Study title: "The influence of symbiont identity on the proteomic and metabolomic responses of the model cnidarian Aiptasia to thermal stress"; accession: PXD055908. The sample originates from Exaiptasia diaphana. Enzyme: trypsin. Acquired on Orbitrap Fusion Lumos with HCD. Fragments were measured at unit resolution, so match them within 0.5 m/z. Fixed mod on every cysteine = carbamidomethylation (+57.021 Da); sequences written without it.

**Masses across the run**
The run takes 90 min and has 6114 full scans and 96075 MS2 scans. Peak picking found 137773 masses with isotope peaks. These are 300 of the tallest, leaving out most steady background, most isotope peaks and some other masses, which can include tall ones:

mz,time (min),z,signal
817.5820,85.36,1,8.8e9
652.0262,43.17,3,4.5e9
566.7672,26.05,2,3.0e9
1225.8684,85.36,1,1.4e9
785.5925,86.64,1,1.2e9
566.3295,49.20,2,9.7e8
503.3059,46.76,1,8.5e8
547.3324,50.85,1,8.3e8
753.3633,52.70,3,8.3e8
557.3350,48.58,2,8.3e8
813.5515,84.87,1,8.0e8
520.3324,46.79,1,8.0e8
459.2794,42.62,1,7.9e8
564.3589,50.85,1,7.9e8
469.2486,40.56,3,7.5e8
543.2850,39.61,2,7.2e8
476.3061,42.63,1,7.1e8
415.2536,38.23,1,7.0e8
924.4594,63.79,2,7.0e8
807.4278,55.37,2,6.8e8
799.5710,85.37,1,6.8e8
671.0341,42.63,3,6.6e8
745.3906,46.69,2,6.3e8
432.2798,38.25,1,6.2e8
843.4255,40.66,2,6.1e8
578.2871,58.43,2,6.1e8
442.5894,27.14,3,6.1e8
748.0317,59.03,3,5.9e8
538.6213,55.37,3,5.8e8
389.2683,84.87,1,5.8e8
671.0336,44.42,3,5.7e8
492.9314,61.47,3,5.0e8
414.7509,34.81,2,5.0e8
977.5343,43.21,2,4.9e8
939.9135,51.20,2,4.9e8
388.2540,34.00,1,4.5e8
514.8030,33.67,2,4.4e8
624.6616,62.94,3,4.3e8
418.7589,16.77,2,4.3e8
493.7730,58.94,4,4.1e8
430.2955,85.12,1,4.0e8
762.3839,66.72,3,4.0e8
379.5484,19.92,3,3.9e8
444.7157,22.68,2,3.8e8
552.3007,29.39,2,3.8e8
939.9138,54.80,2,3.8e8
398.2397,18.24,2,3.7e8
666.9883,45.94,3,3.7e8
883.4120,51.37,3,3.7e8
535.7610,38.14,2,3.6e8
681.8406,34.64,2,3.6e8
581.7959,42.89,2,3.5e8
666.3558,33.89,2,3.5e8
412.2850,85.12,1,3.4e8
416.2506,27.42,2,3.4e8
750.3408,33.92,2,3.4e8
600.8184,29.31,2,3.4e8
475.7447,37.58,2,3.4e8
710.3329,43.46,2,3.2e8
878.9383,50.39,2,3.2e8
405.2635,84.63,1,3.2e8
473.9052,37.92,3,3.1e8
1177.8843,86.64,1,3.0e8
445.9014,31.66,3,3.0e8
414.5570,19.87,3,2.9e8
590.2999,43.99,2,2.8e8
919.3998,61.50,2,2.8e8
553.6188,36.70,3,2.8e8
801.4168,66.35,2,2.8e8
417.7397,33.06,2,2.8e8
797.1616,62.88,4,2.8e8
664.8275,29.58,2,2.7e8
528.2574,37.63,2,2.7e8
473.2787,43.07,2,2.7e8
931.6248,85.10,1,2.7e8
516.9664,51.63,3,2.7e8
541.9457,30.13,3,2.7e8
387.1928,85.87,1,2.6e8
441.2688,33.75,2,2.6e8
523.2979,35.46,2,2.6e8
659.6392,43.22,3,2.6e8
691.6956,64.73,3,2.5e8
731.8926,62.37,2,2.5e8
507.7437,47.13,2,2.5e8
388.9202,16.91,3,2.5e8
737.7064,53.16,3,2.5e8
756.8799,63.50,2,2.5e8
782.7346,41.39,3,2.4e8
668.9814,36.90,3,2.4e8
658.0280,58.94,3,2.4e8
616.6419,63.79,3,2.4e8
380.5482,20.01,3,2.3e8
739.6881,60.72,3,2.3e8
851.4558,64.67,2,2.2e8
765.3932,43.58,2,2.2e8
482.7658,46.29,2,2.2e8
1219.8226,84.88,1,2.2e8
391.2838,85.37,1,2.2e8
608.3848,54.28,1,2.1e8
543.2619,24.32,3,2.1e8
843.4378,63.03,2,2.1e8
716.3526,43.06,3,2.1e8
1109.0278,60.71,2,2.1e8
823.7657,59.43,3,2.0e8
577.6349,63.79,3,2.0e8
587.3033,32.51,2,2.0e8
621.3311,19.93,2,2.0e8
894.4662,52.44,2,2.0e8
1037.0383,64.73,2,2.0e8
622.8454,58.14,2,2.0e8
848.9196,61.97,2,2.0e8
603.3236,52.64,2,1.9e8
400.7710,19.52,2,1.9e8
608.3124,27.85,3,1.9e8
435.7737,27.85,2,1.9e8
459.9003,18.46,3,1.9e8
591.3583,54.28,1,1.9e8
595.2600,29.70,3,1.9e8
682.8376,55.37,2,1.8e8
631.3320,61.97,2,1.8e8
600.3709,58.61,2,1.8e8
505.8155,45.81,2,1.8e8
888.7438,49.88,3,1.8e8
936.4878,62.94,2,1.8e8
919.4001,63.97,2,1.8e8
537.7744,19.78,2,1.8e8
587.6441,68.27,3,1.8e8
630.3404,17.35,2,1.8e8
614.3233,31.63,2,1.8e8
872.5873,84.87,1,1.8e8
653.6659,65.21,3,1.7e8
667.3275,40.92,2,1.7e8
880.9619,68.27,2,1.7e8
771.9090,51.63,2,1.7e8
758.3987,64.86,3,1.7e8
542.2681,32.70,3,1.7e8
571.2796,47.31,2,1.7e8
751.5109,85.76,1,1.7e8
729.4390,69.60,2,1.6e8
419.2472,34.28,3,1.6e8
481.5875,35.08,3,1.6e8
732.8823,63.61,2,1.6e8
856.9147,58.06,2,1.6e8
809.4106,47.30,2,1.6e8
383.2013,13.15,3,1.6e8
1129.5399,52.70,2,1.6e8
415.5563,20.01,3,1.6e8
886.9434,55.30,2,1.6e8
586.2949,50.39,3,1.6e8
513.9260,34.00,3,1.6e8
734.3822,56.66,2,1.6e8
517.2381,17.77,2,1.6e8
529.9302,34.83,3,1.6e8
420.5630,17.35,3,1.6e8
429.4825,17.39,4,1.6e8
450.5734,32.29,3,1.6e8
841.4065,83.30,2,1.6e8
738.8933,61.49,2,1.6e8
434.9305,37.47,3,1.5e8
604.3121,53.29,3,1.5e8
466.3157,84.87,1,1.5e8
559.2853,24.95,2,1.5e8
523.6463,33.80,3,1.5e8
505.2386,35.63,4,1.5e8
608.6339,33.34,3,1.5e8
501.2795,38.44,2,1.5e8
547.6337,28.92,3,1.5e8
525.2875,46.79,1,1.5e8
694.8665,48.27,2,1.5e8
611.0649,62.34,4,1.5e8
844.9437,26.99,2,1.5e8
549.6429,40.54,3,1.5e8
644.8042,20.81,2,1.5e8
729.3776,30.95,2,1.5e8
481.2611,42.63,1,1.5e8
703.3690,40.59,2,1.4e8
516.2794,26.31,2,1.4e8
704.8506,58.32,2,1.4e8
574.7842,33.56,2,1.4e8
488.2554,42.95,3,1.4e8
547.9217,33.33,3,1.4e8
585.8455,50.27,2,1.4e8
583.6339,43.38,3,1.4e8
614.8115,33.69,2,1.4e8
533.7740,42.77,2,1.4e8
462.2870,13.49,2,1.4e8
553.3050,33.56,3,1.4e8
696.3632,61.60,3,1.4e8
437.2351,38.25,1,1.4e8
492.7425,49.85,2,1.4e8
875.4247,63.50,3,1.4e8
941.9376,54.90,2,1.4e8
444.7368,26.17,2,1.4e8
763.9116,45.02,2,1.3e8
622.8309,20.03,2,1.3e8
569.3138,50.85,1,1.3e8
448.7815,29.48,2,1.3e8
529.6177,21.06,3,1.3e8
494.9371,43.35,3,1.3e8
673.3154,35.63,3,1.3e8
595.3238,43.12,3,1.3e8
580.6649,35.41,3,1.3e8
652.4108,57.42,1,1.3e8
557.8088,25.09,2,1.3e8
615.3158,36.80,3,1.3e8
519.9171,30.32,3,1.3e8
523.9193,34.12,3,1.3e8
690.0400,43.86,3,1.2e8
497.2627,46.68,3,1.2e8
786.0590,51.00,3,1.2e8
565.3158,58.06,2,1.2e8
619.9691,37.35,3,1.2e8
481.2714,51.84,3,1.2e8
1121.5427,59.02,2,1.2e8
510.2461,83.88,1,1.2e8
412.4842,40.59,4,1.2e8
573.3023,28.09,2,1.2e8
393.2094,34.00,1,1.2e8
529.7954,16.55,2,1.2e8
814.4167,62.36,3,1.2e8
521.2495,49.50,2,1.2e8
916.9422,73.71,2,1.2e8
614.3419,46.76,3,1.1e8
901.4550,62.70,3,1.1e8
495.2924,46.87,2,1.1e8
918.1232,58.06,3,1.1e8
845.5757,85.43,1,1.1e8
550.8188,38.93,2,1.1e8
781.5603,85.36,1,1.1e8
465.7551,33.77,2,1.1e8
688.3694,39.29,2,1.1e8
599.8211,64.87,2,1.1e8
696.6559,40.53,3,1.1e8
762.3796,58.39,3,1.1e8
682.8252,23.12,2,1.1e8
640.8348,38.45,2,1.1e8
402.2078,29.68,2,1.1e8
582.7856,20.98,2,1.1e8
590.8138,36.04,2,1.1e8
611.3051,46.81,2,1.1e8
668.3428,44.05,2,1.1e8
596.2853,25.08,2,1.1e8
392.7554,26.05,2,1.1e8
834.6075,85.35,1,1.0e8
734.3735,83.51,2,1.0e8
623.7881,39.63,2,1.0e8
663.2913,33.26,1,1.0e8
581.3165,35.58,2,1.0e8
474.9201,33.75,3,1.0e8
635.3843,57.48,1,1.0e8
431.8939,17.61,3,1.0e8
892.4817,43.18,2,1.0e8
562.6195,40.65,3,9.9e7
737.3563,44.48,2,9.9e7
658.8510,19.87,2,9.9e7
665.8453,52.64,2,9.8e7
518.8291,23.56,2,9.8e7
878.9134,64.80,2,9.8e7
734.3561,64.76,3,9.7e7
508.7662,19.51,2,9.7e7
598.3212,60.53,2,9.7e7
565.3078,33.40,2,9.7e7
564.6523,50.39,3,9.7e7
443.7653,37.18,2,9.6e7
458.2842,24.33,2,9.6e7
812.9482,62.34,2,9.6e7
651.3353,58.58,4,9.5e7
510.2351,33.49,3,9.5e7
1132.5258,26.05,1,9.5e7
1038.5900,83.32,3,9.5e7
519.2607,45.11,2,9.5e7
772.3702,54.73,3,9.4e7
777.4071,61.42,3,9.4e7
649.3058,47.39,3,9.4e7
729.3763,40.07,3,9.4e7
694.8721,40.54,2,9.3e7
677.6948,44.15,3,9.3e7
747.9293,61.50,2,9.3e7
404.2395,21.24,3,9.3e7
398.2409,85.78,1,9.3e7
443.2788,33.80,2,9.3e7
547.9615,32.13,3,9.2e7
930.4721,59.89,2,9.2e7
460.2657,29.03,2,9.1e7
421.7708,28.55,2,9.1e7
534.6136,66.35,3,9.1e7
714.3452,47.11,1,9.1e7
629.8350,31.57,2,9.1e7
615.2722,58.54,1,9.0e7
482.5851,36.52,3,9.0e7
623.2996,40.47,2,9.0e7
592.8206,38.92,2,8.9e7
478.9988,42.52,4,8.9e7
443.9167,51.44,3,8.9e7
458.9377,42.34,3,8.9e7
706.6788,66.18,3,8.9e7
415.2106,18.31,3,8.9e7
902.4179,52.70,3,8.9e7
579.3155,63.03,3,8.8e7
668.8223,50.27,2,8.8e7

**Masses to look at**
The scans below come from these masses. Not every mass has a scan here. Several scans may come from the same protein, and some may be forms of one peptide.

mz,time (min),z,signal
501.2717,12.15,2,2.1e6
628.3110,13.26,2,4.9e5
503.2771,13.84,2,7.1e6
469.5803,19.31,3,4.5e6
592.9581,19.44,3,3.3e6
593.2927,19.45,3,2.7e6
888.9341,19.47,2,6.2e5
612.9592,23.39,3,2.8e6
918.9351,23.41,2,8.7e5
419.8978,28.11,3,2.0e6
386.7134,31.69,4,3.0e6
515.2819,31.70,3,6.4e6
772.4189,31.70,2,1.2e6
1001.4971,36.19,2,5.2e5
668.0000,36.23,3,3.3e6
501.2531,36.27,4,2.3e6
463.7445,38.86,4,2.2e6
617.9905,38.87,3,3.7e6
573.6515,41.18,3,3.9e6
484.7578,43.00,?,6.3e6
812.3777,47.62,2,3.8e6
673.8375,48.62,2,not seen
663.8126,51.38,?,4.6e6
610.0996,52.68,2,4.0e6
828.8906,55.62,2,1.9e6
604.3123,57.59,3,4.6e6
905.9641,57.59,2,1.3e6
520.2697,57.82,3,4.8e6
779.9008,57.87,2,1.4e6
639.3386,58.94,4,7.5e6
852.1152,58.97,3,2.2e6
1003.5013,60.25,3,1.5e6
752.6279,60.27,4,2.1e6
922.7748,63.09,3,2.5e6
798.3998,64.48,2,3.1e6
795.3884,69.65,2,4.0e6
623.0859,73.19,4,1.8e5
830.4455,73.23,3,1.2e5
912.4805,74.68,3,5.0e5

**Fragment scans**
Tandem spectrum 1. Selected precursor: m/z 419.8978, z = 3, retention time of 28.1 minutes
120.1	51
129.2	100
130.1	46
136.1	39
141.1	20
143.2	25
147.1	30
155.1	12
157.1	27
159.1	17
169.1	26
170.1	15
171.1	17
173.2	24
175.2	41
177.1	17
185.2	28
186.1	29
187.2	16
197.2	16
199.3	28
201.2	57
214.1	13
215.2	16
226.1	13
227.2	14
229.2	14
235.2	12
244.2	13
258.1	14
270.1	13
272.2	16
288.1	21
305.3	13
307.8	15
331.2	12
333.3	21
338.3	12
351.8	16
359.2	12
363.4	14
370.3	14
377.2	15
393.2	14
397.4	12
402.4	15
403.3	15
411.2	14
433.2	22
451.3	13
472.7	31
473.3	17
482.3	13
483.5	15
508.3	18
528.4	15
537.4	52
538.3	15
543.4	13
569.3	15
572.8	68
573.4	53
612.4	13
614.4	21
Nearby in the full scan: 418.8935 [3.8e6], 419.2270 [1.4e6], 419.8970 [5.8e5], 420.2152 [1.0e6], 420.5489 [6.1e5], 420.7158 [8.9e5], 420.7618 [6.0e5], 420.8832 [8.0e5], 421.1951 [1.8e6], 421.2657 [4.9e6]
Interpretation: IAELEEEIRR
Reliability: very likely
Fragment assignments:
mz,ion
157.1,a2 or y1-18
175.2,y1
185.2,b2
331.2,y2
351.8,y5^2
472.7,y7^2
537.4,y8^2
572.8,y9^2
573.4,y4

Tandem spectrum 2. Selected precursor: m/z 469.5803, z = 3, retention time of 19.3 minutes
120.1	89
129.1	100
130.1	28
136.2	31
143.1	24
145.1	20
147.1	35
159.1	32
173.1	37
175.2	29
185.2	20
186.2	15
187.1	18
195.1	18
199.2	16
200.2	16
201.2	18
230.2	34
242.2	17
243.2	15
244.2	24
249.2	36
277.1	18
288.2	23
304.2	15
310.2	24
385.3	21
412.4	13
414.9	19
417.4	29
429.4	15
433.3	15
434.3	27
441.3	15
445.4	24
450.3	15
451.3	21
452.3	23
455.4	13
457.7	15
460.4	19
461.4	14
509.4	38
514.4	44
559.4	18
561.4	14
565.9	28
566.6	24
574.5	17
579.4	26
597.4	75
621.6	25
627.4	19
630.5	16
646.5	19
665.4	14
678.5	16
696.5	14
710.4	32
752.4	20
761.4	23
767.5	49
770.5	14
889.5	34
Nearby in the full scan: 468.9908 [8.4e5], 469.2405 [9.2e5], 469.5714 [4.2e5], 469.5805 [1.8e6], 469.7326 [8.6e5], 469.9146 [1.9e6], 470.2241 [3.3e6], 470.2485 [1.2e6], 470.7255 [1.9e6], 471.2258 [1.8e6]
Interpretation: FELKKDNDELR
Reliability: very likely
Fragment assignments:
mz,ion
120.1,Imm-F
175.2,y1
249.2,a2
277.1,b2
288.2,y2
417.4,y3
445.4,y7^2
509.4,y8^2
565.9,y9^2
630.5,y10^2
646.5,b5 or y5
761.4,b6 or y6
889.5,y7

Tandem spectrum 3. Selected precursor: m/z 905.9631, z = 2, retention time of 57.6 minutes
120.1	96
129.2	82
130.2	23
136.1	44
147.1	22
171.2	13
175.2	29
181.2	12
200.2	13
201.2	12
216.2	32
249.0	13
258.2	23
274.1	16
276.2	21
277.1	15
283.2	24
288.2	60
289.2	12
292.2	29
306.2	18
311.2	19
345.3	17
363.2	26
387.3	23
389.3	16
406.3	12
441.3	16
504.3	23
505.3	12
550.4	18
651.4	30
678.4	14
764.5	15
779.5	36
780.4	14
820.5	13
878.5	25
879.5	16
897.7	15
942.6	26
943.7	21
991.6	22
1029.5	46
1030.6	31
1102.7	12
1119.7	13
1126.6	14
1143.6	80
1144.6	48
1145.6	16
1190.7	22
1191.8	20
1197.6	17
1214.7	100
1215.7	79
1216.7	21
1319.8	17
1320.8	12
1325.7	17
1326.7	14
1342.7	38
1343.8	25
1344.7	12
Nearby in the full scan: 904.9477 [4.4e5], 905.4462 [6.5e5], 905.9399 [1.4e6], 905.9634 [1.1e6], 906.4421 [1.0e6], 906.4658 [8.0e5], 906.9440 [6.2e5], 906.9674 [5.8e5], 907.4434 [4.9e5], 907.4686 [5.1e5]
Interpretation: SKFEEAQLNLFDLEK
Reliability: near certain
Fragment assignments:
mz,ion
120.1,Imm-F
129.2,y1-18
147.1,y1
216.2,b2
258.2,y2-18
276.2,y2
345.3,b3-18
363.2,b3
389.3,y3
504.3,y4
651.4,y5
764.5,y6
820.5,b7
878.5,y7
879.5,y7 isotope
991.6,y8
1029.5,b9-18
1030.6,b9-18 isotope
1119.7,y9
1143.6,b10-17
1144.6,b10-17 isotope
1190.7,y10
1191.8,y10 isotope
1319.8,y11
1320.8,y11 isotope

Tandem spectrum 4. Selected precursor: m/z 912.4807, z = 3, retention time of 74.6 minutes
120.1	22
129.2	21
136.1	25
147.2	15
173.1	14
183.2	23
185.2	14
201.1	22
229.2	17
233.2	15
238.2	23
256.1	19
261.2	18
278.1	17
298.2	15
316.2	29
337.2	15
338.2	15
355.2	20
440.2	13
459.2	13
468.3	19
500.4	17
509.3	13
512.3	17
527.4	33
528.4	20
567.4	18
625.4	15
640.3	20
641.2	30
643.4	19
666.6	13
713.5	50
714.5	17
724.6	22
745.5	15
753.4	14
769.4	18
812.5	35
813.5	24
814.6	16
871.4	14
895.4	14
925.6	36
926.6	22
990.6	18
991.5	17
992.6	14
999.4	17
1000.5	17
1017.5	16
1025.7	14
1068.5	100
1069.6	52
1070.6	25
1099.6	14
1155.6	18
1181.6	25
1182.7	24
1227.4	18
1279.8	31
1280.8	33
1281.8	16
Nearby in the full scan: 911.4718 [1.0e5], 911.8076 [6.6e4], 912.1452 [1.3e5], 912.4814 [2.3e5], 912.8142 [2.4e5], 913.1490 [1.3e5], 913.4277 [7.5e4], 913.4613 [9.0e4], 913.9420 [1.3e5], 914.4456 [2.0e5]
Interpretation: M[Oxidation]LSEYEFTVEPLPGTVLVGEPIAVK picked at isotope +1
Reliability: near certain
Fragment assignments:
mz,ion
120.1,Imm-F
136.1,Imm-Y
147.2,y1
229.2,y2-17
233.2,a2
261.2,b2
459.2,b4-18
509.3,y5-18 or b8^2
527.4,y5
640.3,b5
713.5,y7
714.5,y7 isotope
745.5,y15^2
769.4,b6
812.5,y8
925.6,y9
926.6,y9 isotope
999.4,b8-18
1017.5,b8
1279.8,y13

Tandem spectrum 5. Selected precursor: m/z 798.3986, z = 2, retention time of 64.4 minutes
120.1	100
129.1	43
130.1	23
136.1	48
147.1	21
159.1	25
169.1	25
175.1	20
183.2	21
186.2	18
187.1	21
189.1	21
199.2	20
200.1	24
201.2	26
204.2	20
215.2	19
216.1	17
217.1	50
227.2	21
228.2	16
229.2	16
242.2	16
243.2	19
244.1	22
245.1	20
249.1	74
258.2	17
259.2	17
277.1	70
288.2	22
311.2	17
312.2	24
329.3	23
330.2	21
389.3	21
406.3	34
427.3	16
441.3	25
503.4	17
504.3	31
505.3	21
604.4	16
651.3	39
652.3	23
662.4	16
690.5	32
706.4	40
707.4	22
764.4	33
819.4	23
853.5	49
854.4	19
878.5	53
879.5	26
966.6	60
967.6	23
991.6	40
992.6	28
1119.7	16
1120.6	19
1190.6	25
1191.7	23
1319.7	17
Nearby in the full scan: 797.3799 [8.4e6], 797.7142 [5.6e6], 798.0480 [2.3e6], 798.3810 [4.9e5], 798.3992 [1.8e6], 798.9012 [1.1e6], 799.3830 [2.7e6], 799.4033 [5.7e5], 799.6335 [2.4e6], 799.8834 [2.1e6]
Relative to scan 3, the neutral mass is about 215.13 Da lighter. Shared peaks include scan 3's y4, y5, y6, y7, y8, y9, y10 and y11.
Interpretation: FEEAQLNLFDLEK
Reliability: near certain
Fragment assignments:
mz,ion
129.1,y1-18
147.1,y1
249.1,a2
258.2,y2-18
259.2,b2-18 or y2-17
277.1,b2
389.3,y3
406.3,b3
504.3,y4
651.3,y5
764.4,y6
878.5,y7
879.5,y7 isotope
991.6,y8
992.6,y8 isotope
1119.7,y9
1190.6,y10
1191.7,y10 isotope
1319.7,y11

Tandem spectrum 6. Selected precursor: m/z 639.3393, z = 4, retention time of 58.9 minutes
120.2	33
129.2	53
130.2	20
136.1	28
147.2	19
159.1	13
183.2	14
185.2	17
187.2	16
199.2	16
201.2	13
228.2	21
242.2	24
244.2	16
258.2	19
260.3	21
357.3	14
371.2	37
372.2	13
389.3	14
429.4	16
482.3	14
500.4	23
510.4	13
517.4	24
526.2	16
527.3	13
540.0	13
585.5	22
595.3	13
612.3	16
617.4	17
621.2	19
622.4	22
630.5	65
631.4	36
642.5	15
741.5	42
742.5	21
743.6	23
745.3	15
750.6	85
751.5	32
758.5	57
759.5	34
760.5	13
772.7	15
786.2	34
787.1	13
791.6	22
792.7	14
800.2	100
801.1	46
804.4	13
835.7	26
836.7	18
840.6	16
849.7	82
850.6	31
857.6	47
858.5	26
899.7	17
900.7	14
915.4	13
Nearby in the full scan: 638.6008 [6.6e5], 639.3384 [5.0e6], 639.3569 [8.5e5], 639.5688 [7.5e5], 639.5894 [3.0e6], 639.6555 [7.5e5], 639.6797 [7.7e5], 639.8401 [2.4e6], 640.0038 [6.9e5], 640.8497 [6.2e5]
Interpretation: LKDLDGLQDDRDDVVVQLQELK
Reliability: near certain
Fragment assignments:
mz,ion
129.2,y1-18
147.2,y1
242.2,b2
260.3,y2
357.3,b3
389.3,y3
429.4,y7^2
517.4,y4
585.5,b5
630.5,y5
741.5,b13-18^2 or y6-17
750.6,b13^2
758.5,y6
759.5,y6 isotope
800.2,b14^2
840.6,y7-17 or b15-18^2
849.7,b15^2
857.6,y7
858.5,y7 isotope

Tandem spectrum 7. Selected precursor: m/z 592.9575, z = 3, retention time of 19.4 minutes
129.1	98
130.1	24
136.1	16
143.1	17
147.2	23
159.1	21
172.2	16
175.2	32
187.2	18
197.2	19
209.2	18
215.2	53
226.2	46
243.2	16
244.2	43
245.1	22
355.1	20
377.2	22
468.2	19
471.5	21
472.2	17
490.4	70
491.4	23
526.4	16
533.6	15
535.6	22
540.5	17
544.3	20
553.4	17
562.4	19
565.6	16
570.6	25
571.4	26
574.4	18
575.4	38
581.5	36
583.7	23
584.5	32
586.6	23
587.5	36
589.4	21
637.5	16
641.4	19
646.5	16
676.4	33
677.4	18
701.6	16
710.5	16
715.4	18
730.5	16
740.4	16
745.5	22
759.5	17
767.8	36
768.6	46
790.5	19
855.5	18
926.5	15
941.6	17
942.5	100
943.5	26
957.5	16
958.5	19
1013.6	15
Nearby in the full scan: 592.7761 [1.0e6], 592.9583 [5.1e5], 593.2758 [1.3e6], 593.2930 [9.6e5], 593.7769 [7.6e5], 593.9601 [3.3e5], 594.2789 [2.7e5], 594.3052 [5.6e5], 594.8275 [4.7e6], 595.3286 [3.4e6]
Interpretation: ELDEEKDKNSVLSDR
Reliability: near certain
Fragment assignments:
mz,ion
175.2,y1
215.2,a2
243.2,b2
377.2,y3
472.2,y4-18
490.4,y4
491.4,y4 isotope
571.4,y5-18
581.5,y10^2
589.4,y5
676.4,y6
677.4,y6 isotope
710.5,y12^2
767.8,y13^2
790.5,y7

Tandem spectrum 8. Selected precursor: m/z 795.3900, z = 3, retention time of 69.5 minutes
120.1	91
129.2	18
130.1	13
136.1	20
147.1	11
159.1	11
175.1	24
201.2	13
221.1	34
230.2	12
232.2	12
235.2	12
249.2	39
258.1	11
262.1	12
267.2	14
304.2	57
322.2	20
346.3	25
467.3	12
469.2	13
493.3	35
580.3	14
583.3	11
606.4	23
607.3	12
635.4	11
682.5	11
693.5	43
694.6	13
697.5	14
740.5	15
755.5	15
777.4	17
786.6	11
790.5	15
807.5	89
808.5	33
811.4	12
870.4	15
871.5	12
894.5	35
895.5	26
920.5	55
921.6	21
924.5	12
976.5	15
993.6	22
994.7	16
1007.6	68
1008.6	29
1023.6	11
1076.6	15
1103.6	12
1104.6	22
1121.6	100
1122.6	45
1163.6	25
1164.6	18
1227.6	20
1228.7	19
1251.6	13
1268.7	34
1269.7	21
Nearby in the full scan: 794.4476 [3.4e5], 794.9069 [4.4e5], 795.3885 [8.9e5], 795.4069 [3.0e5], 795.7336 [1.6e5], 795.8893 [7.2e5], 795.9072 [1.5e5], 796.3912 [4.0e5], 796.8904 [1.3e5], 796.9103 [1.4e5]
Interpretation: GFLKSCDLNNNGAVSLGEWFR
Reliability: very likely
Fragment assignments:
mz,ion
120.1,Imm-F
159.1,Imm-W
175.1,y1
267.2,b5^2
304.2,y2-18
322.2,y2
693.5,b6
694.6,b6 isotope
790.5,y6-17 or b7-18
807.5,y6
894.5,y7
895.5,y7 isotope
993.6,y8
994.7,y8 isotope
1007.6,a9
1103.6,y10-18
1104.6,y10-17
1121.6,y10
1122.6,y10 isotope

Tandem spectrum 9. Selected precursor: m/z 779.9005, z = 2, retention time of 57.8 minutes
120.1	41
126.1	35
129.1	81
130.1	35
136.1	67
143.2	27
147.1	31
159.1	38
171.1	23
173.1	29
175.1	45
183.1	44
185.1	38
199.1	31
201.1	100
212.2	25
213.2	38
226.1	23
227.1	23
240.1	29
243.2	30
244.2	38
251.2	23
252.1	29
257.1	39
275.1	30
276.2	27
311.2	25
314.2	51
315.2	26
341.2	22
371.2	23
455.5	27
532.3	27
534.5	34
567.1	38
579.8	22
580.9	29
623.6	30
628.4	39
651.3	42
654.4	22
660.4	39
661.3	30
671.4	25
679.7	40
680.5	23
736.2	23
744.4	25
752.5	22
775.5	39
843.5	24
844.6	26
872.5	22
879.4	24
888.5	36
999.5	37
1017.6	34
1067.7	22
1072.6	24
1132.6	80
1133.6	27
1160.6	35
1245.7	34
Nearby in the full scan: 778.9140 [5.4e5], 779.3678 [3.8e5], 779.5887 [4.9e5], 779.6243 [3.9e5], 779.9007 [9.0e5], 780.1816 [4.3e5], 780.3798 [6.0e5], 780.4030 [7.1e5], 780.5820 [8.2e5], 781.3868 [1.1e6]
Interpretation: AELLDEIDKLEDR
Reliability: near certain
Fragment assignments:
mz,ion
173.1,a2
175.1,y1
183.1,b2-18
201.1,b2
314.2,b3
532.3,y4
567.1,y9^2
623.6,y10^2
660.4,y5
671.4,b6
744.4,y12^2
775.5,y6
888.5,y7
1017.6,y8
1132.6,y9
1133.6,y9 isotope
1245.7,y10

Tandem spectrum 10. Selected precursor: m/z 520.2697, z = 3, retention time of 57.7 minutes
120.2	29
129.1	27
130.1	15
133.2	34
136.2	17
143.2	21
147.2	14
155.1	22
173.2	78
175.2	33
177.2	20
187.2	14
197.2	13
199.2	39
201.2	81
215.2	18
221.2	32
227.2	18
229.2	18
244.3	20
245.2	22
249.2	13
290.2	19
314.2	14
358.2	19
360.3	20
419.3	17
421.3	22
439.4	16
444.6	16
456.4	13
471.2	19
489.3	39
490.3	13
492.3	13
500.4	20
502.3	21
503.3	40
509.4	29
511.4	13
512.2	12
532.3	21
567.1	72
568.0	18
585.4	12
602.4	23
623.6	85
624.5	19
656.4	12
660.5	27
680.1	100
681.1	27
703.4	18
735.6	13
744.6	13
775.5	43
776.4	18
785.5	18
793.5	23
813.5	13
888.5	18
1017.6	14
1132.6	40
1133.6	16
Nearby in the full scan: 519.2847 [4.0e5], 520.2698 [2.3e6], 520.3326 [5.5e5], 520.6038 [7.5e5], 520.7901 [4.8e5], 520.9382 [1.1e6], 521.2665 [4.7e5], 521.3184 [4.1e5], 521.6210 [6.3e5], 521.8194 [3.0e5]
The same neutral mass as scan 9, in a different charge state and at about the same time. Recurring here: that scan's y5, y6, y7, y8, y9, y9^2, y10^2 and y12^2.
Interpretation: AELLDEIDKLEDR
Reliability: near certain
Fragment assignments:
mz,ion
173.2,a2
175.2,y1
201.2,b2
290.2,y2
314.2,b3
419.3,y3
509.4,y8^2
532.3,y4
567.1,y9^2
623.6,y10^2
660.5,y5
680.1,y11^2
735.6,y12-18^2
744.6,y12^2
775.5,y6
776.4,y6 isotope
888.5,y7
1017.6,y8
1132.6,y9
1133.6,y9 isotope

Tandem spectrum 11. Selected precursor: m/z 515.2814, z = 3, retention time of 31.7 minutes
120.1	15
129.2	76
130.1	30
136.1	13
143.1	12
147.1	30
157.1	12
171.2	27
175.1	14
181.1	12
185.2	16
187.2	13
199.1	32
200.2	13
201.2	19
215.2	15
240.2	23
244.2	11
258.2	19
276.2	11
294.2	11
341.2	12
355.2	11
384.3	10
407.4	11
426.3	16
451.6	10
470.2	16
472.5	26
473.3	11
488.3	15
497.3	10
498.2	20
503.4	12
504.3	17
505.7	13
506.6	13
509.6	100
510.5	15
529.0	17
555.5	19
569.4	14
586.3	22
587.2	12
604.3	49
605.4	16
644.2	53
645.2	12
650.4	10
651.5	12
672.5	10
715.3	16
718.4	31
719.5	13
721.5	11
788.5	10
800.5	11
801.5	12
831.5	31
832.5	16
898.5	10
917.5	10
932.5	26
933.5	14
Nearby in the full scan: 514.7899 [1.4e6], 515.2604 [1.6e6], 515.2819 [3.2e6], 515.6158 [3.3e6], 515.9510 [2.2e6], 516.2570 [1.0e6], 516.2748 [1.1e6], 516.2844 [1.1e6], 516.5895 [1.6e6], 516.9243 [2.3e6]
Interpretation: EKDDLADRLVIEK
Reliability: very likely
Fragment assignments:
mz,ion
129.2,y1-18
147.1,y1
187.2,b3^2
240.2,b2-18
258.2,b2
276.2,y2
355.2,b3-18
470.2,b4-18 or y4-18
488.3,y4 or b4
509.6,precursor-18^3
529.0,y9^2 or b9^2
586.3,y10^2
644.2,y11^2
672.5,b6

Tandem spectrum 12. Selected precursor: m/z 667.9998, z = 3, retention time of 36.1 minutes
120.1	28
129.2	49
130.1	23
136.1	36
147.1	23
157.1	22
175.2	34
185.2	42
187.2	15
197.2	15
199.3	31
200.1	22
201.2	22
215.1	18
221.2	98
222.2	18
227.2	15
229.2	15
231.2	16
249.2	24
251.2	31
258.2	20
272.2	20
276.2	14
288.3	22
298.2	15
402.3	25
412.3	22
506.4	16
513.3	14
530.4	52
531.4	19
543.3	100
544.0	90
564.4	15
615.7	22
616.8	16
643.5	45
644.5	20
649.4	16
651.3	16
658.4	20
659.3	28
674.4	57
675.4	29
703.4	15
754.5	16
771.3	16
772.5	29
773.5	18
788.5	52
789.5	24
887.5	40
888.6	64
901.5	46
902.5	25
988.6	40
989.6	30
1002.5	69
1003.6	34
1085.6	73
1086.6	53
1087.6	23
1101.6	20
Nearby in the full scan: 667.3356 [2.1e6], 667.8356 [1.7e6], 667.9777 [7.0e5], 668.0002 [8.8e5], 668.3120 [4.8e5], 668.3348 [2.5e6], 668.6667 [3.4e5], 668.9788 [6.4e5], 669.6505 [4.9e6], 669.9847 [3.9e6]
Interpretation: LHKEYTEVDDELQNIR
Reliability: near certain
Fragment assignments:
mz,ion
136.1,Imm-Y
175.2,y1
251.2,b2
288.3,y2
402.3,y3
513.3,y4-17
530.4,y4
531.4,y4 isotope
615.7,y10^2 or b10^2
643.5,y5
644.5,y5 isotope
754.5,b6-18 or y6-18
772.5,y6 or b6
887.5,y7
901.5,b7
902.5,b7 isotope
1002.5,y8
1003.6,y8 isotope
1101.6,y9

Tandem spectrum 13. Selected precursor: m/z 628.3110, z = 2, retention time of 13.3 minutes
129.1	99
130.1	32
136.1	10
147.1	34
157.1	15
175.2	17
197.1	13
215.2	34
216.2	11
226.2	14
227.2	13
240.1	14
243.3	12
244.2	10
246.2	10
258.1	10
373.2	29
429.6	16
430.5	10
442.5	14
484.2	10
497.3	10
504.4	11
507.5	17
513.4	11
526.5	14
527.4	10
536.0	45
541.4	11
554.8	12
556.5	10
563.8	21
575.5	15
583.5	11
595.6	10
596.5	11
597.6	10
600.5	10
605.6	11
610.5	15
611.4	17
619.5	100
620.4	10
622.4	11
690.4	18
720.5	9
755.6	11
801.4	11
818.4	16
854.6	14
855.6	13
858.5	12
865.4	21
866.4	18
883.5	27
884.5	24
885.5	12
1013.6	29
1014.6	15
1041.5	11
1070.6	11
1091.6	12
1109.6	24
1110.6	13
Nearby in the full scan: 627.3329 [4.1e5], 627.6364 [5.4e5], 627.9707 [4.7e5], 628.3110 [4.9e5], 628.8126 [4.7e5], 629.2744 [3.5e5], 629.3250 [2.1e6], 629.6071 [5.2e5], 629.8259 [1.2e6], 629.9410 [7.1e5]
Interpretation: ELEERPEPEK
Reliability: near certain
Fragment assignments:
mz,ion
129.1,y1-18
147.1,y1
215.2,a2
243.3,b2
373.2,y3
507.5,y8^2
619.5,precursor-18^2
755.6,y6
865.4,b7-18
883.5,b7
884.5,y7
885.5,y7 isotope
1013.6,y8
1014.6,y8 isotope
1091.6,b9-18
1109.6,b9
1110.6,b9 isotope

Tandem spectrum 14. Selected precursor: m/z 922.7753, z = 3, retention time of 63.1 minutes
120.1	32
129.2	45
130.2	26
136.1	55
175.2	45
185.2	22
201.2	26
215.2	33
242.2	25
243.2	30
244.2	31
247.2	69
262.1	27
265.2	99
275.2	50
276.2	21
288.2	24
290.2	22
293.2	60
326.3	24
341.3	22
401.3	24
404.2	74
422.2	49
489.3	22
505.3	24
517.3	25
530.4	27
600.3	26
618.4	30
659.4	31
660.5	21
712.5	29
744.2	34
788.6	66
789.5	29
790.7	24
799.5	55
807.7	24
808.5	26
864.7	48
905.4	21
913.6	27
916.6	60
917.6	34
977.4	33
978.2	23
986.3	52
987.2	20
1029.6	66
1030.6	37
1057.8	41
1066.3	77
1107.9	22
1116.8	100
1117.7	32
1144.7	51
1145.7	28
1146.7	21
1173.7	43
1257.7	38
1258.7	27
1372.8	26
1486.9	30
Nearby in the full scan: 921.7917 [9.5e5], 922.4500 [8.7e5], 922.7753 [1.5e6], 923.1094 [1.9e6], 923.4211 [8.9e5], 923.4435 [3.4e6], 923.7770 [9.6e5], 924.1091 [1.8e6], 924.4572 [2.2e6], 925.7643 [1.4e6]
Interpretation: EYELTCENLQNDLDLKEEELIR
Reliability: near certain
Fragment assignments:
mz,ion
136.1,Imm-Y
175.2,y1
201.2,y3^2
265.2,a2
275.2,b2-18
288.2,y2
293.2,b2
401.3,y3
404.2,b3-18
422.2,b3
517.3,b4-18
530.4,y4
618.4,b5-18
659.4,y5
744.2,y12^2
788.6,y6
789.5,y6 isotope
864.7,y14^2
916.6,y7
917.6,y7 isotope
986.3,y16^2
1029.6,y8
1030.6,y8 isotope
1066.3,y17^2
1116.8,y18^2
1144.7,y9
1145.7,y9 isotope
1257.7,y10
1258.7,y10 isotope
1372.8,y11
1486.9,y12

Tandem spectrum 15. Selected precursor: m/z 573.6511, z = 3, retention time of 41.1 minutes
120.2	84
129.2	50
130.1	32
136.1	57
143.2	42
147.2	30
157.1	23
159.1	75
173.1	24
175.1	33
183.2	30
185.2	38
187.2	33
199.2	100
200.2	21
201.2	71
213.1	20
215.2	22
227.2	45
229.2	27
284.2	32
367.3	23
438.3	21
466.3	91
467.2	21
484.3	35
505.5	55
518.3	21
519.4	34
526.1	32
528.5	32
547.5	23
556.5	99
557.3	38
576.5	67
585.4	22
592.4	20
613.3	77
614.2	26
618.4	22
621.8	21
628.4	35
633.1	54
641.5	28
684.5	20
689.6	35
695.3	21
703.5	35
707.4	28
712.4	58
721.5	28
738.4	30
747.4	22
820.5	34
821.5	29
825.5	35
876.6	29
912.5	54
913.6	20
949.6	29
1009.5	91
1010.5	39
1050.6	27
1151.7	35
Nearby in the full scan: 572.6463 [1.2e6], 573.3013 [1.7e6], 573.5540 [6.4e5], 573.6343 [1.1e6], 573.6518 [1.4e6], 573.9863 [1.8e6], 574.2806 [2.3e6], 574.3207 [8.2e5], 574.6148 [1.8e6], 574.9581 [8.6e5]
Interpretation: EVILLTTEVEDKTTK
Reliability: near certain
Fragment assignments:
mz,ion
129.2,y1-18
147.2,y1
201.2,a2
229.2,b2
526.1,y9^2
576.5,y10^2
592.4,y5
621.8,b11^2
633.1,y11^2
689.6,y12^2
721.5,y6
820.5,y7
949.6,y8
1050.6,y9
1151.7,y10

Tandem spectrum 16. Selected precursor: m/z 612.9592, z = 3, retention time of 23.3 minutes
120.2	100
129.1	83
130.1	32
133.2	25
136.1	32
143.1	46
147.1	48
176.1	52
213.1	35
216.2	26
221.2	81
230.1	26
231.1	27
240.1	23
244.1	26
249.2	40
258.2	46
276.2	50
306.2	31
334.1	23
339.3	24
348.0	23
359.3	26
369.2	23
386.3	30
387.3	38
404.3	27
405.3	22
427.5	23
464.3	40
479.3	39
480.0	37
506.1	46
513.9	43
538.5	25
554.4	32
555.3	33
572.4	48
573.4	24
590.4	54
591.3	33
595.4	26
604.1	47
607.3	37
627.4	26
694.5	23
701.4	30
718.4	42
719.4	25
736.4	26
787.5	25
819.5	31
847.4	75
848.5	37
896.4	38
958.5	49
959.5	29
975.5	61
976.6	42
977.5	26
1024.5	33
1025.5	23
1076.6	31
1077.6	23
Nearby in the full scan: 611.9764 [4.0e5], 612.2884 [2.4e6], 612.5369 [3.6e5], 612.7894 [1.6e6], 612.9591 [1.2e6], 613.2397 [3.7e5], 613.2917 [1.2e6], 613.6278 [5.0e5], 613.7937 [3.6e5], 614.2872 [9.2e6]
Interpretation: DKLNTLQGACETTEEK
Reliability: near certain
Fragment assignments:
mz,ion
129.1,y1-18
147.1,y1
216.2,a2
244.1,b2
276.2,y2
339.3,b3-18
405.3,y3
554.4,b5-18
572.4,b5
573.4,b5 isotope
607.3,y5
736.4,y6
896.4,y7
1024.5,y9
1025.5,y9 isotope

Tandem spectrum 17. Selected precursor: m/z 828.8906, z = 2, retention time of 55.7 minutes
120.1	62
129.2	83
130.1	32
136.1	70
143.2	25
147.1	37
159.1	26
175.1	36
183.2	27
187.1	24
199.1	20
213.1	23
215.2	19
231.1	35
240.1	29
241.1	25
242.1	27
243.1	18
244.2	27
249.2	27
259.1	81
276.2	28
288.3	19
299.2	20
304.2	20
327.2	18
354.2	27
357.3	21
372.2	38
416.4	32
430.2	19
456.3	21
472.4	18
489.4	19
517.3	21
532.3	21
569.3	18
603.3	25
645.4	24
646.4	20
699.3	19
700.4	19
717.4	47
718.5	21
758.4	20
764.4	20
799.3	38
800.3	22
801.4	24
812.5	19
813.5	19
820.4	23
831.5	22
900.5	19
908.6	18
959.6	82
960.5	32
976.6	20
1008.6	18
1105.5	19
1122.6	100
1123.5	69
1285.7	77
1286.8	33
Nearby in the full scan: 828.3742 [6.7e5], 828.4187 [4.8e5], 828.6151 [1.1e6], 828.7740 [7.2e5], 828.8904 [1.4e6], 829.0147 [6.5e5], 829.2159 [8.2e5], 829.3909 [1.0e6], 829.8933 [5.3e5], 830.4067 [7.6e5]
Interpretation: EEIYYELNGLEER
Reliability: near certain
Fragment assignments:
mz,ion
136.1,Imm-Y
175.1,y1
231.1,a2
259.1,b2
304.2,y2
354.2,b3-18
372.2,b3
517.3,b4-18
603.3,y5
717.4,y6
718.5,y6 isotope
764.4,y12^2
959.6,y8
960.5,y8 isotope
1105.5,y9-17
1122.6,y9
1123.5,y9 isotope
1285.7,y10
1286.8,y10 isotope

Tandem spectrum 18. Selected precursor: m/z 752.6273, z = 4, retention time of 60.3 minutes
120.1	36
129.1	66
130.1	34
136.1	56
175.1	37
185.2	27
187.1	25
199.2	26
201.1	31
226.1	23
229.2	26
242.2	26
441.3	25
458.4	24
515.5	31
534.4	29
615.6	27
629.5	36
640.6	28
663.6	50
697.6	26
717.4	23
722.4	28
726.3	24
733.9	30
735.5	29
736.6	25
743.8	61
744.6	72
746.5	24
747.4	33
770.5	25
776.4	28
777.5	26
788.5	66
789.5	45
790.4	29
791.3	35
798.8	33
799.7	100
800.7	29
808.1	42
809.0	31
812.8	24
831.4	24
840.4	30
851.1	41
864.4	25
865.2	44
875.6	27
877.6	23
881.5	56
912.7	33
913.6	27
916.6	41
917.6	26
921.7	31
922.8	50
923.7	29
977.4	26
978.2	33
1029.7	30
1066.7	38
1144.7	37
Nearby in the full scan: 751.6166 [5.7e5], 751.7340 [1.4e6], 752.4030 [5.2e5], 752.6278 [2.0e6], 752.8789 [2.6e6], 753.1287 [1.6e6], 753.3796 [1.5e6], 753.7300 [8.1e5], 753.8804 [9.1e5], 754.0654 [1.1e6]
Compared with scan 14, the neutral mass is about 241.18 Da heavier. Recurring here: that scan's y1, y6, y7, y8, y9 and y12^2. Moved by the same mass: scan 14's b2 to 534.4 (b4 here), b3 to 663.6 (b5 here).
Interpretation: IKEYELTCENLQNDLDLKEEELIR
Reliability: near certain
Fragment assignments:
mz,ion
136.1,Imm-Y
175.1,y1
242.2,b2
515.5,y8^2
534.4,b4
629.5,y10^2
663.6,b5
697.6,b11^2
743.8,y12^2
770.5,y6-18
788.5,y6
808.1,y13^2
877.6,b7
916.6,y7
917.6,y7 isotope
921.7,y15^2
1029.7,y8
1144.7,y9

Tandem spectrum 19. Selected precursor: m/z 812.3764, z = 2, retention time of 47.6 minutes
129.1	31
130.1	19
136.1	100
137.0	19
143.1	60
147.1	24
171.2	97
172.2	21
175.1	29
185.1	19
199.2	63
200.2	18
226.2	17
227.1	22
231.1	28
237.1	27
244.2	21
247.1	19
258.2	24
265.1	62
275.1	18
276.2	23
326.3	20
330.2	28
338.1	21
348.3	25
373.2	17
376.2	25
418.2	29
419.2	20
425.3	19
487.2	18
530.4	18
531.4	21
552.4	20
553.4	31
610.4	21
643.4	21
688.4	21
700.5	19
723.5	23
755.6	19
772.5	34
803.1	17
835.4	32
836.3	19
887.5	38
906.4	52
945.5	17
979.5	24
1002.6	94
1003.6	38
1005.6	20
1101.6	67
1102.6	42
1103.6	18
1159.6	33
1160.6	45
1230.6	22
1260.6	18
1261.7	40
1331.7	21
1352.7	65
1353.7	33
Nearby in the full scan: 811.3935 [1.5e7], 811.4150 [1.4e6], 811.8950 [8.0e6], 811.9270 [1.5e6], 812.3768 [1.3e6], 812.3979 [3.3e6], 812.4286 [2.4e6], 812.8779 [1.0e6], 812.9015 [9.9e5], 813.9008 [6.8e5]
Against scan 12, this peptide measures about 378.24 Da lighter. Shared peaks include that scan's y1, y4, y5, y7, y8 and y9.
Interpretation: EYTEVDDELQNIR
Reliability: near certain
Fragment assignments:
mz,ion
136.1,Imm-Y
175.1,y1
265.1,a2
275.1,b2-18
376.2,b3-18
530.4,y4
643.4,y5
772.5,y6
887.5,y7
1002.6,y8
1003.6,y8 isotope
1101.6,y9
1102.6,y9 isotope
1230.6,y10
1331.7,y11

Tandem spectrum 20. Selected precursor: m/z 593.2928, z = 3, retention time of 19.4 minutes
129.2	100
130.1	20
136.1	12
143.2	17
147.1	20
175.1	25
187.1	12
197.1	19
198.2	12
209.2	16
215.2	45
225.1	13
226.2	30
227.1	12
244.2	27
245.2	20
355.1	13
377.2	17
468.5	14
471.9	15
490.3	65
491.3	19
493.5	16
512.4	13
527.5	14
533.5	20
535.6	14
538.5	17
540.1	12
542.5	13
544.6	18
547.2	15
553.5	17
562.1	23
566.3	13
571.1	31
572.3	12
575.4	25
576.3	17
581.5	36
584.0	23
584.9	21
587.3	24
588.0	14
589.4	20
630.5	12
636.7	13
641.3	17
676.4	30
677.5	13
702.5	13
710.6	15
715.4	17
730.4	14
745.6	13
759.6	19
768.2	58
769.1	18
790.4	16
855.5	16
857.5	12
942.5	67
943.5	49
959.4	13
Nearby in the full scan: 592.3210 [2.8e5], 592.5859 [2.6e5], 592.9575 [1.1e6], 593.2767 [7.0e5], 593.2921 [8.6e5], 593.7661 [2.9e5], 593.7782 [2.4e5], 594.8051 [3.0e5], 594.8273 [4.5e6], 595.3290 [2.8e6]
Interpretation: ELDEEKDKNSVLSDR picked at isotope +1
Reliability: near certain
Fragment assignments:
mz,ion
175.1,y1
215.2,a2
225.1,b2-18
377.2,y3
490.3,y4
491.3,y4 isotope
581.5,y10^2
587.3,precursor-18^3
589.4,y5
676.4,y6
677.5,y6 isotope
710.6,y12^2
768.2,y13^2
790.4,y7

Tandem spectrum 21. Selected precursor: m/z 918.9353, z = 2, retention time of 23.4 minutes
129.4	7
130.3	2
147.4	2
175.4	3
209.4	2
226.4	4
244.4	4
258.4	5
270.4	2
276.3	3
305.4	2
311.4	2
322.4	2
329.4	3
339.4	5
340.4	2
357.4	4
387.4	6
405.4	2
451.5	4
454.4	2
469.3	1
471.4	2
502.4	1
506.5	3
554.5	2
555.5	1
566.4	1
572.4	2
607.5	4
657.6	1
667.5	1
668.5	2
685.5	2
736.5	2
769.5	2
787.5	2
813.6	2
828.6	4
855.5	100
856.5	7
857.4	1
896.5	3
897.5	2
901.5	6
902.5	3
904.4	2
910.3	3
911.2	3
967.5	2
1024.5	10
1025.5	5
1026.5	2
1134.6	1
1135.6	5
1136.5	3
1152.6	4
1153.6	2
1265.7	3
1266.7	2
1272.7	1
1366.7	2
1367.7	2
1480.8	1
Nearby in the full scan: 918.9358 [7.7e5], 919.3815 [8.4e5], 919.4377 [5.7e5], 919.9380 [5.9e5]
The same neutral mass as scan 16, at another charge and at about the same time. The peaks in common include scan 16's b2, y1, y2, y5, y6, y7 and y9.
Interpretation: DKLNTLQGACETTEEK
Reliability: near certain
Fragment assignments:
mz,ion
129.4,y1-18
147.4,y1
226.4,b2-18
244.4,b2
258.4,y2-18
276.3,y2
329.4,a3
339.4,b3-18
357.4,b3
387.4,y3-18
454.4,b4-17
471.4,b4
506.5,y4
554.5,b5-18
607.5,y5
668.5,b6-17
685.5,b6
736.5,y6
896.5,y7
897.5,y7 isotope
910.3,precursor-18^2
1024.5,y9
1025.5,y9 isotope
1135.6,y10-17
1136.5,y10-17 isotope
1152.6,y10
1153.6,y10 isotope
1265.7,y11
1266.7,y11 isotope

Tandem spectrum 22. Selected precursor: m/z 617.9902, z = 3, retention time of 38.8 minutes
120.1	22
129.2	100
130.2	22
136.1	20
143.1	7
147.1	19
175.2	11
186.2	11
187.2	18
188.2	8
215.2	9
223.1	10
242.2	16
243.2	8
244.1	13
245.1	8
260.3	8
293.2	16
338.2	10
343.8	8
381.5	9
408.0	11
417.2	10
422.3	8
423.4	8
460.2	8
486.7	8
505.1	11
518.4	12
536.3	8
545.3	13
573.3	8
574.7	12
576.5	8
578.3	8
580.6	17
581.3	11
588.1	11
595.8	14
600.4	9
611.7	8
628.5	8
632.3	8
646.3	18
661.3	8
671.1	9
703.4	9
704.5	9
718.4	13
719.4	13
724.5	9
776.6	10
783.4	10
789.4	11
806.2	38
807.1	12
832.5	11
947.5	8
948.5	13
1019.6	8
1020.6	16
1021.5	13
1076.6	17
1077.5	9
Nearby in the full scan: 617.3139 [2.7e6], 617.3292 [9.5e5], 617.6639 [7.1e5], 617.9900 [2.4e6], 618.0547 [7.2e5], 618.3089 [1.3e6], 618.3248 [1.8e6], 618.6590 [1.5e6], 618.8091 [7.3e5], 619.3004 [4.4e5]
Interpretation: LKYEEIEDEKDSLIK
Reliability: near certain
Fragment assignments:
mz,ion
129.2,y1-18
136.1,Imm-Y
147.1,y1
242.2,b2
260.3,y2
417.2,y7^2
460.2,y4
580.6,y14^3
595.8,y10^2
646.3,b5-17
703.4,y6
724.5,y12^2
776.6,b6
806.2,y13^2
832.5,y7
947.5,y8
1020.6,b8
1021.5,b8 isotope
1076.6,y9
1077.5,y9 isotope

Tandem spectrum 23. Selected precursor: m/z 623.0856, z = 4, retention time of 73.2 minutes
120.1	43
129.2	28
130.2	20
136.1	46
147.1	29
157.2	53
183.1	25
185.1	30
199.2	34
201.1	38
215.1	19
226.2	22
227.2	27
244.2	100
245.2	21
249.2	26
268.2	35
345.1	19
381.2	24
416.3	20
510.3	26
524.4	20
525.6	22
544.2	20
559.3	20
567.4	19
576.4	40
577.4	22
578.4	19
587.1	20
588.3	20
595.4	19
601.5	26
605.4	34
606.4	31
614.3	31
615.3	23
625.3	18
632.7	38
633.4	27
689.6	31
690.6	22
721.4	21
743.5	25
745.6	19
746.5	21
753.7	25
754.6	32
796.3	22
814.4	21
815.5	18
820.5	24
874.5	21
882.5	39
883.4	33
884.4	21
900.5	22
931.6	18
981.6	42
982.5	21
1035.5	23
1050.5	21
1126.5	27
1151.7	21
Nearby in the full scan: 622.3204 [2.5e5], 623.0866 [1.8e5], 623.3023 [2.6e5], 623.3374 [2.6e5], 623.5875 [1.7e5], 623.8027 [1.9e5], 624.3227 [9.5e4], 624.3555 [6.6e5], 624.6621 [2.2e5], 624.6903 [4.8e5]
Compared with scan 15, the neutral mass is about 770.38 Da heavier. The peaks in common include that scan's y1, y6, y7, y9, y10, y10^2, y11^2 and y12^2.
Interpretation: EVGDLEKEVILLTTEVEDKTTK
Reliability: very likely
Fragment assignments:
mz,ion
147.1,y1
201.1,a2
576.4,y10^2
625.3,b6-18
632.7,y11^2
689.6,y12^2
721.4,y6
754.6,y20^3
820.5,y7
882.5,b8-18
900.5,b8
981.6,b9-18
982.5,b9-18 isotope
1050.5,y9
1151.7,y10

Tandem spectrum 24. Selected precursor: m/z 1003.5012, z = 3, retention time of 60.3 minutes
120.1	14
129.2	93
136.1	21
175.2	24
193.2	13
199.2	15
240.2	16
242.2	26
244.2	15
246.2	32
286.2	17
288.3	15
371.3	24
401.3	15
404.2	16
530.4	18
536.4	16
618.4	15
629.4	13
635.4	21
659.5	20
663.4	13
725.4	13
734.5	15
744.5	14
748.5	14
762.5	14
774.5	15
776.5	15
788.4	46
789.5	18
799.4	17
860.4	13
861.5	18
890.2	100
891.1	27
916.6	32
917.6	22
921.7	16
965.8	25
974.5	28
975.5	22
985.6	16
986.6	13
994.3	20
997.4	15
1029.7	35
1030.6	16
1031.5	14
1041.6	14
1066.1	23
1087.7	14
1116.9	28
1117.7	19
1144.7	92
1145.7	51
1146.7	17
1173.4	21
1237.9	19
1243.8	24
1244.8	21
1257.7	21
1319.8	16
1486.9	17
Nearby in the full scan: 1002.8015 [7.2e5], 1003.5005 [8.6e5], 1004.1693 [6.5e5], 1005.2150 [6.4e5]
Interpretation: IKEYELTCENLQNDLDLKEEELIR picked at isotope +1
Reliability: very likely
Fragment assignments:
mz,ion
136.1,Imm-Y
175.2,y1
242.2,b2
288.3,y2
371.3,b3
401.3,y3
530.4,y4
629.4,y10^2
635.4,a5
659.5,y5
663.4,b5
748.5,a6
776.5,b6
788.4,y6
789.5,y6 isotope
860.4,b7-17
916.6,y7
917.6,y7 isotope
921.7,y15^2
965.8,y23^3
997.4,precursor-18^3
1029.7,y8
1030.6,y8 isotope
1066.1,y17^2
1116.9,y18^2
1144.7,y9
1145.7,y9 isotope
1173.4,y19^2
1237.9,y20^2
1257.7,y10
1486.9,y12

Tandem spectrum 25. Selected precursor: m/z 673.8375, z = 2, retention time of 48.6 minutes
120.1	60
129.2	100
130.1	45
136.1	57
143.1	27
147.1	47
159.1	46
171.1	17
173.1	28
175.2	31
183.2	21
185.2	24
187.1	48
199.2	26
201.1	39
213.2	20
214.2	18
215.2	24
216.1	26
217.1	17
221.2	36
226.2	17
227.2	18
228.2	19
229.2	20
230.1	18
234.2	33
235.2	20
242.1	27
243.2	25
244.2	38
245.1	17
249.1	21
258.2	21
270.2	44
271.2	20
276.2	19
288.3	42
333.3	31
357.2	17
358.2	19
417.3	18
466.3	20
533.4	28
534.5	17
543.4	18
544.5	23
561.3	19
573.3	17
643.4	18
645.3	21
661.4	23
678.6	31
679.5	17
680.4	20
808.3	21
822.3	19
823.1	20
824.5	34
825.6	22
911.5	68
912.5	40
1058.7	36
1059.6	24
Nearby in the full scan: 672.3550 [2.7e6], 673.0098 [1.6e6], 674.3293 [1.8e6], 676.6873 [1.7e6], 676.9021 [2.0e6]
Interpretation: DATFSYQSIVSK picked at isotope +1
Reliability: near certain
Fragment assignments:
mz,ion
120.1,Imm-F
129.2,y1-18
136.1,Imm-Y
147.1,y1
159.1,a2
187.1,b2
234.2,y2
270.2,b3-18
288.3,b3
333.3,y3
417.3,b4-18
533.4,y5
643.4,y6-18
661.4,y6
824.5,y7
825.6,y7 isotope
911.5,y8
912.5,y8 isotope
1058.7,y9
1059.6,y9 isotope

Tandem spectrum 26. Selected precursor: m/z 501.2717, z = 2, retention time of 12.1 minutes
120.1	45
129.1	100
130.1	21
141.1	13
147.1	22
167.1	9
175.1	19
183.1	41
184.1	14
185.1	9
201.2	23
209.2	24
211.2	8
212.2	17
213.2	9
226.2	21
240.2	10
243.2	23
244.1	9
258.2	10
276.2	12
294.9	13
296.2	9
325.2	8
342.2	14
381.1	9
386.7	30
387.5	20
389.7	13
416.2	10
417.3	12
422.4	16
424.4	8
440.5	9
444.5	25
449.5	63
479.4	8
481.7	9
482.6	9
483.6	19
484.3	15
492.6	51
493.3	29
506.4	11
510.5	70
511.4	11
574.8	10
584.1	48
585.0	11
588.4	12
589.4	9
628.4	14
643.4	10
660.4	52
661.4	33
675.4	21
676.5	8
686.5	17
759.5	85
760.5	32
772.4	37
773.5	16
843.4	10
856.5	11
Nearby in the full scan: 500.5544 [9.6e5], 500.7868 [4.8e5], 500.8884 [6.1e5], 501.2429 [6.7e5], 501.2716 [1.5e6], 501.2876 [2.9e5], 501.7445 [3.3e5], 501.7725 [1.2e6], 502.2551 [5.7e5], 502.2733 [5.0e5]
Interpretation: NKVNELER
Reliability: likely
Fragment assignments:
mz,ion
175.1,y1
226.2,b2-17
243.2,b2
325.2,b3-17
342.2,b3
417.3,y3
444.5,y7^2
492.6,precursor-18^2
643.4,y5-17
660.4,y5
759.5,y6
760.5,y6 isotope

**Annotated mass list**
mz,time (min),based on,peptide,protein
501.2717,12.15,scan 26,NKVNELER (uncertain),"Uncharacterized protein (A0A913XP83), if the peptide is right"
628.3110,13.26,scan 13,ELEERPEPEK,Uncharacterized protein (A0A913XP83)
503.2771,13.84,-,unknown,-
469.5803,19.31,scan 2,FELKKDNDELR,Uncharacterized protein (A0A913XP83)
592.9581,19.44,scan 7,ELDEEKDKNSVLSDR,Uncharacterized protein (A0A913XP83)
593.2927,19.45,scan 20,ELDEEKDKNSVLSDR picked at isotope +1,Uncharacterized protein (A0A913XP83)
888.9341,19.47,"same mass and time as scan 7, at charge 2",ELDEEKDKNSVLSDR,Uncharacterized protein (A0A913XP83)
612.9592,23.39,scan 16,DKLNTLQGACETTEEK,Uncharacterized protein (A0A913XP83)
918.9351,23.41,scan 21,DKLNTLQGACETTEEK,Uncharacterized protein (A0A913XP83)
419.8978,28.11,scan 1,IAELEEEIRR,Uncharacterized protein (A0A913XP83)
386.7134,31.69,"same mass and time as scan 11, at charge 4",EKDDLADRLVIEK,Uncharacterized protein (A0A913XP83)
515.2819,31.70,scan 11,EKDDLADRLVIEK,Uncharacterized protein (A0A913XP83)
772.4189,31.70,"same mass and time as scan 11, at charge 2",EKDDLADRLVIEK,Uncharacterized protein (A0A913XP83)
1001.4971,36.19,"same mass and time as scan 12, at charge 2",LHKEYTEVDDELQNIR,Uncharacterized protein (A0A913XP83)
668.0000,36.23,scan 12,LHKEYTEVDDELQNIR,Uncharacterized protein (A0A913XP83)
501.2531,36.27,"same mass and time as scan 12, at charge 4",LHKEYTEVDDELQNIR,Uncharacterized protein (A0A913XP83)
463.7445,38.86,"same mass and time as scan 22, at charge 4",LKYEEIEDEKDSLIK,Uncharacterized protein (A0A913XP83)
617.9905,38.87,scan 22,LKYEEIEDEKDSLIK,Uncharacterized protein (A0A913XP83)
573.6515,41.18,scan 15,EVILLTTEVEDKTTK,Uncharacterized protein (A0A913XP83)
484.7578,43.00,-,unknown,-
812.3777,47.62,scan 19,EYTEVDDELQNIR,Uncharacterized protein (A0A913XP83)
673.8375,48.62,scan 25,DATFSYQSIVSK picked at isotope +1,Uncharacterized protein (A0A913XP83)
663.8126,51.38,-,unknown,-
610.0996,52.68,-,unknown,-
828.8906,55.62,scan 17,EEIYYELNGLEER,Uncharacterized protein (A0A913XP83)
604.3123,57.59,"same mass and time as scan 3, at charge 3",SKFEEAQLNLFDLEK,Uncharacterized protein (A0A913XP83)
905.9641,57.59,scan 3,SKFEEAQLNLFDLEK,Uncharacterized protein (A0A913XP83)
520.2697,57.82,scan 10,AELLDEIDKLEDR,Uncharacterized protein (A0A913XP83)
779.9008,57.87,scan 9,AELLDEIDKLEDR,Uncharacterized protein (A0A913XP83)
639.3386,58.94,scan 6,LKDLDGLQDDRDDVVVQLQELK,Uncharacterized protein (A0A913XP83)
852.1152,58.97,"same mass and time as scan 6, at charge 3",LKDLDGLQDDRDDVVVQLQELK,Uncharacterized protein (A0A913XP83)
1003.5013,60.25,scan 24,IKEYELTCENLQNDLDLKEEELIR picked at isotope +1,Uncharacterized protein (A0A913XP83)
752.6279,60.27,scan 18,IKEYELTCENLQNDLDLKEEELIR,Uncharacterized protein (A0A913XP83)
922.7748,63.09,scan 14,EYELTCENLQNDLDLKEEELIR,Uncharacterized protein (A0A913XP83)
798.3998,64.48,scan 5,FEEAQLNLFDLEK,Uncharacterized protein (A0A913XP83)
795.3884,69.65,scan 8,GFLKSCDLNNNGAVSLGEWFR,-
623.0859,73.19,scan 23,EVGDLEKEVILLTTEVEDKTTK,Uncharacterized protein (A0A913XP83)
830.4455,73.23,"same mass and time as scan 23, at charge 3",EVGDLEKEVILLTTEVEDKTTK,Uncharacterized protein (A0A913XP83)
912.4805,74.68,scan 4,M[Oxidation]LSEYEFTVEPLPGTVLVGEPIAVK picked at isotope +1,Uncharacterized protein (A0A913XP83)

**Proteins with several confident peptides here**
- Scans 1, 2, 3, 4, 5, 6, 7, 9, 10, 11, 12, 13, 14, 15, 16, 17, 18, 19, 20, 21, 22, 23, 24 and 25: 20 peptides of Uncharacterized protein (A0A913XP83). These scans cover residues 52-66, 73-88, 94-105, 133-147, 187-210, 287-299, 311-321, 339-373, 448-460, 757-772, 850-864, 929-938, 959-980, 990-999 and 1064-1088 of its 1460 residues. Scan 26 may belong here too.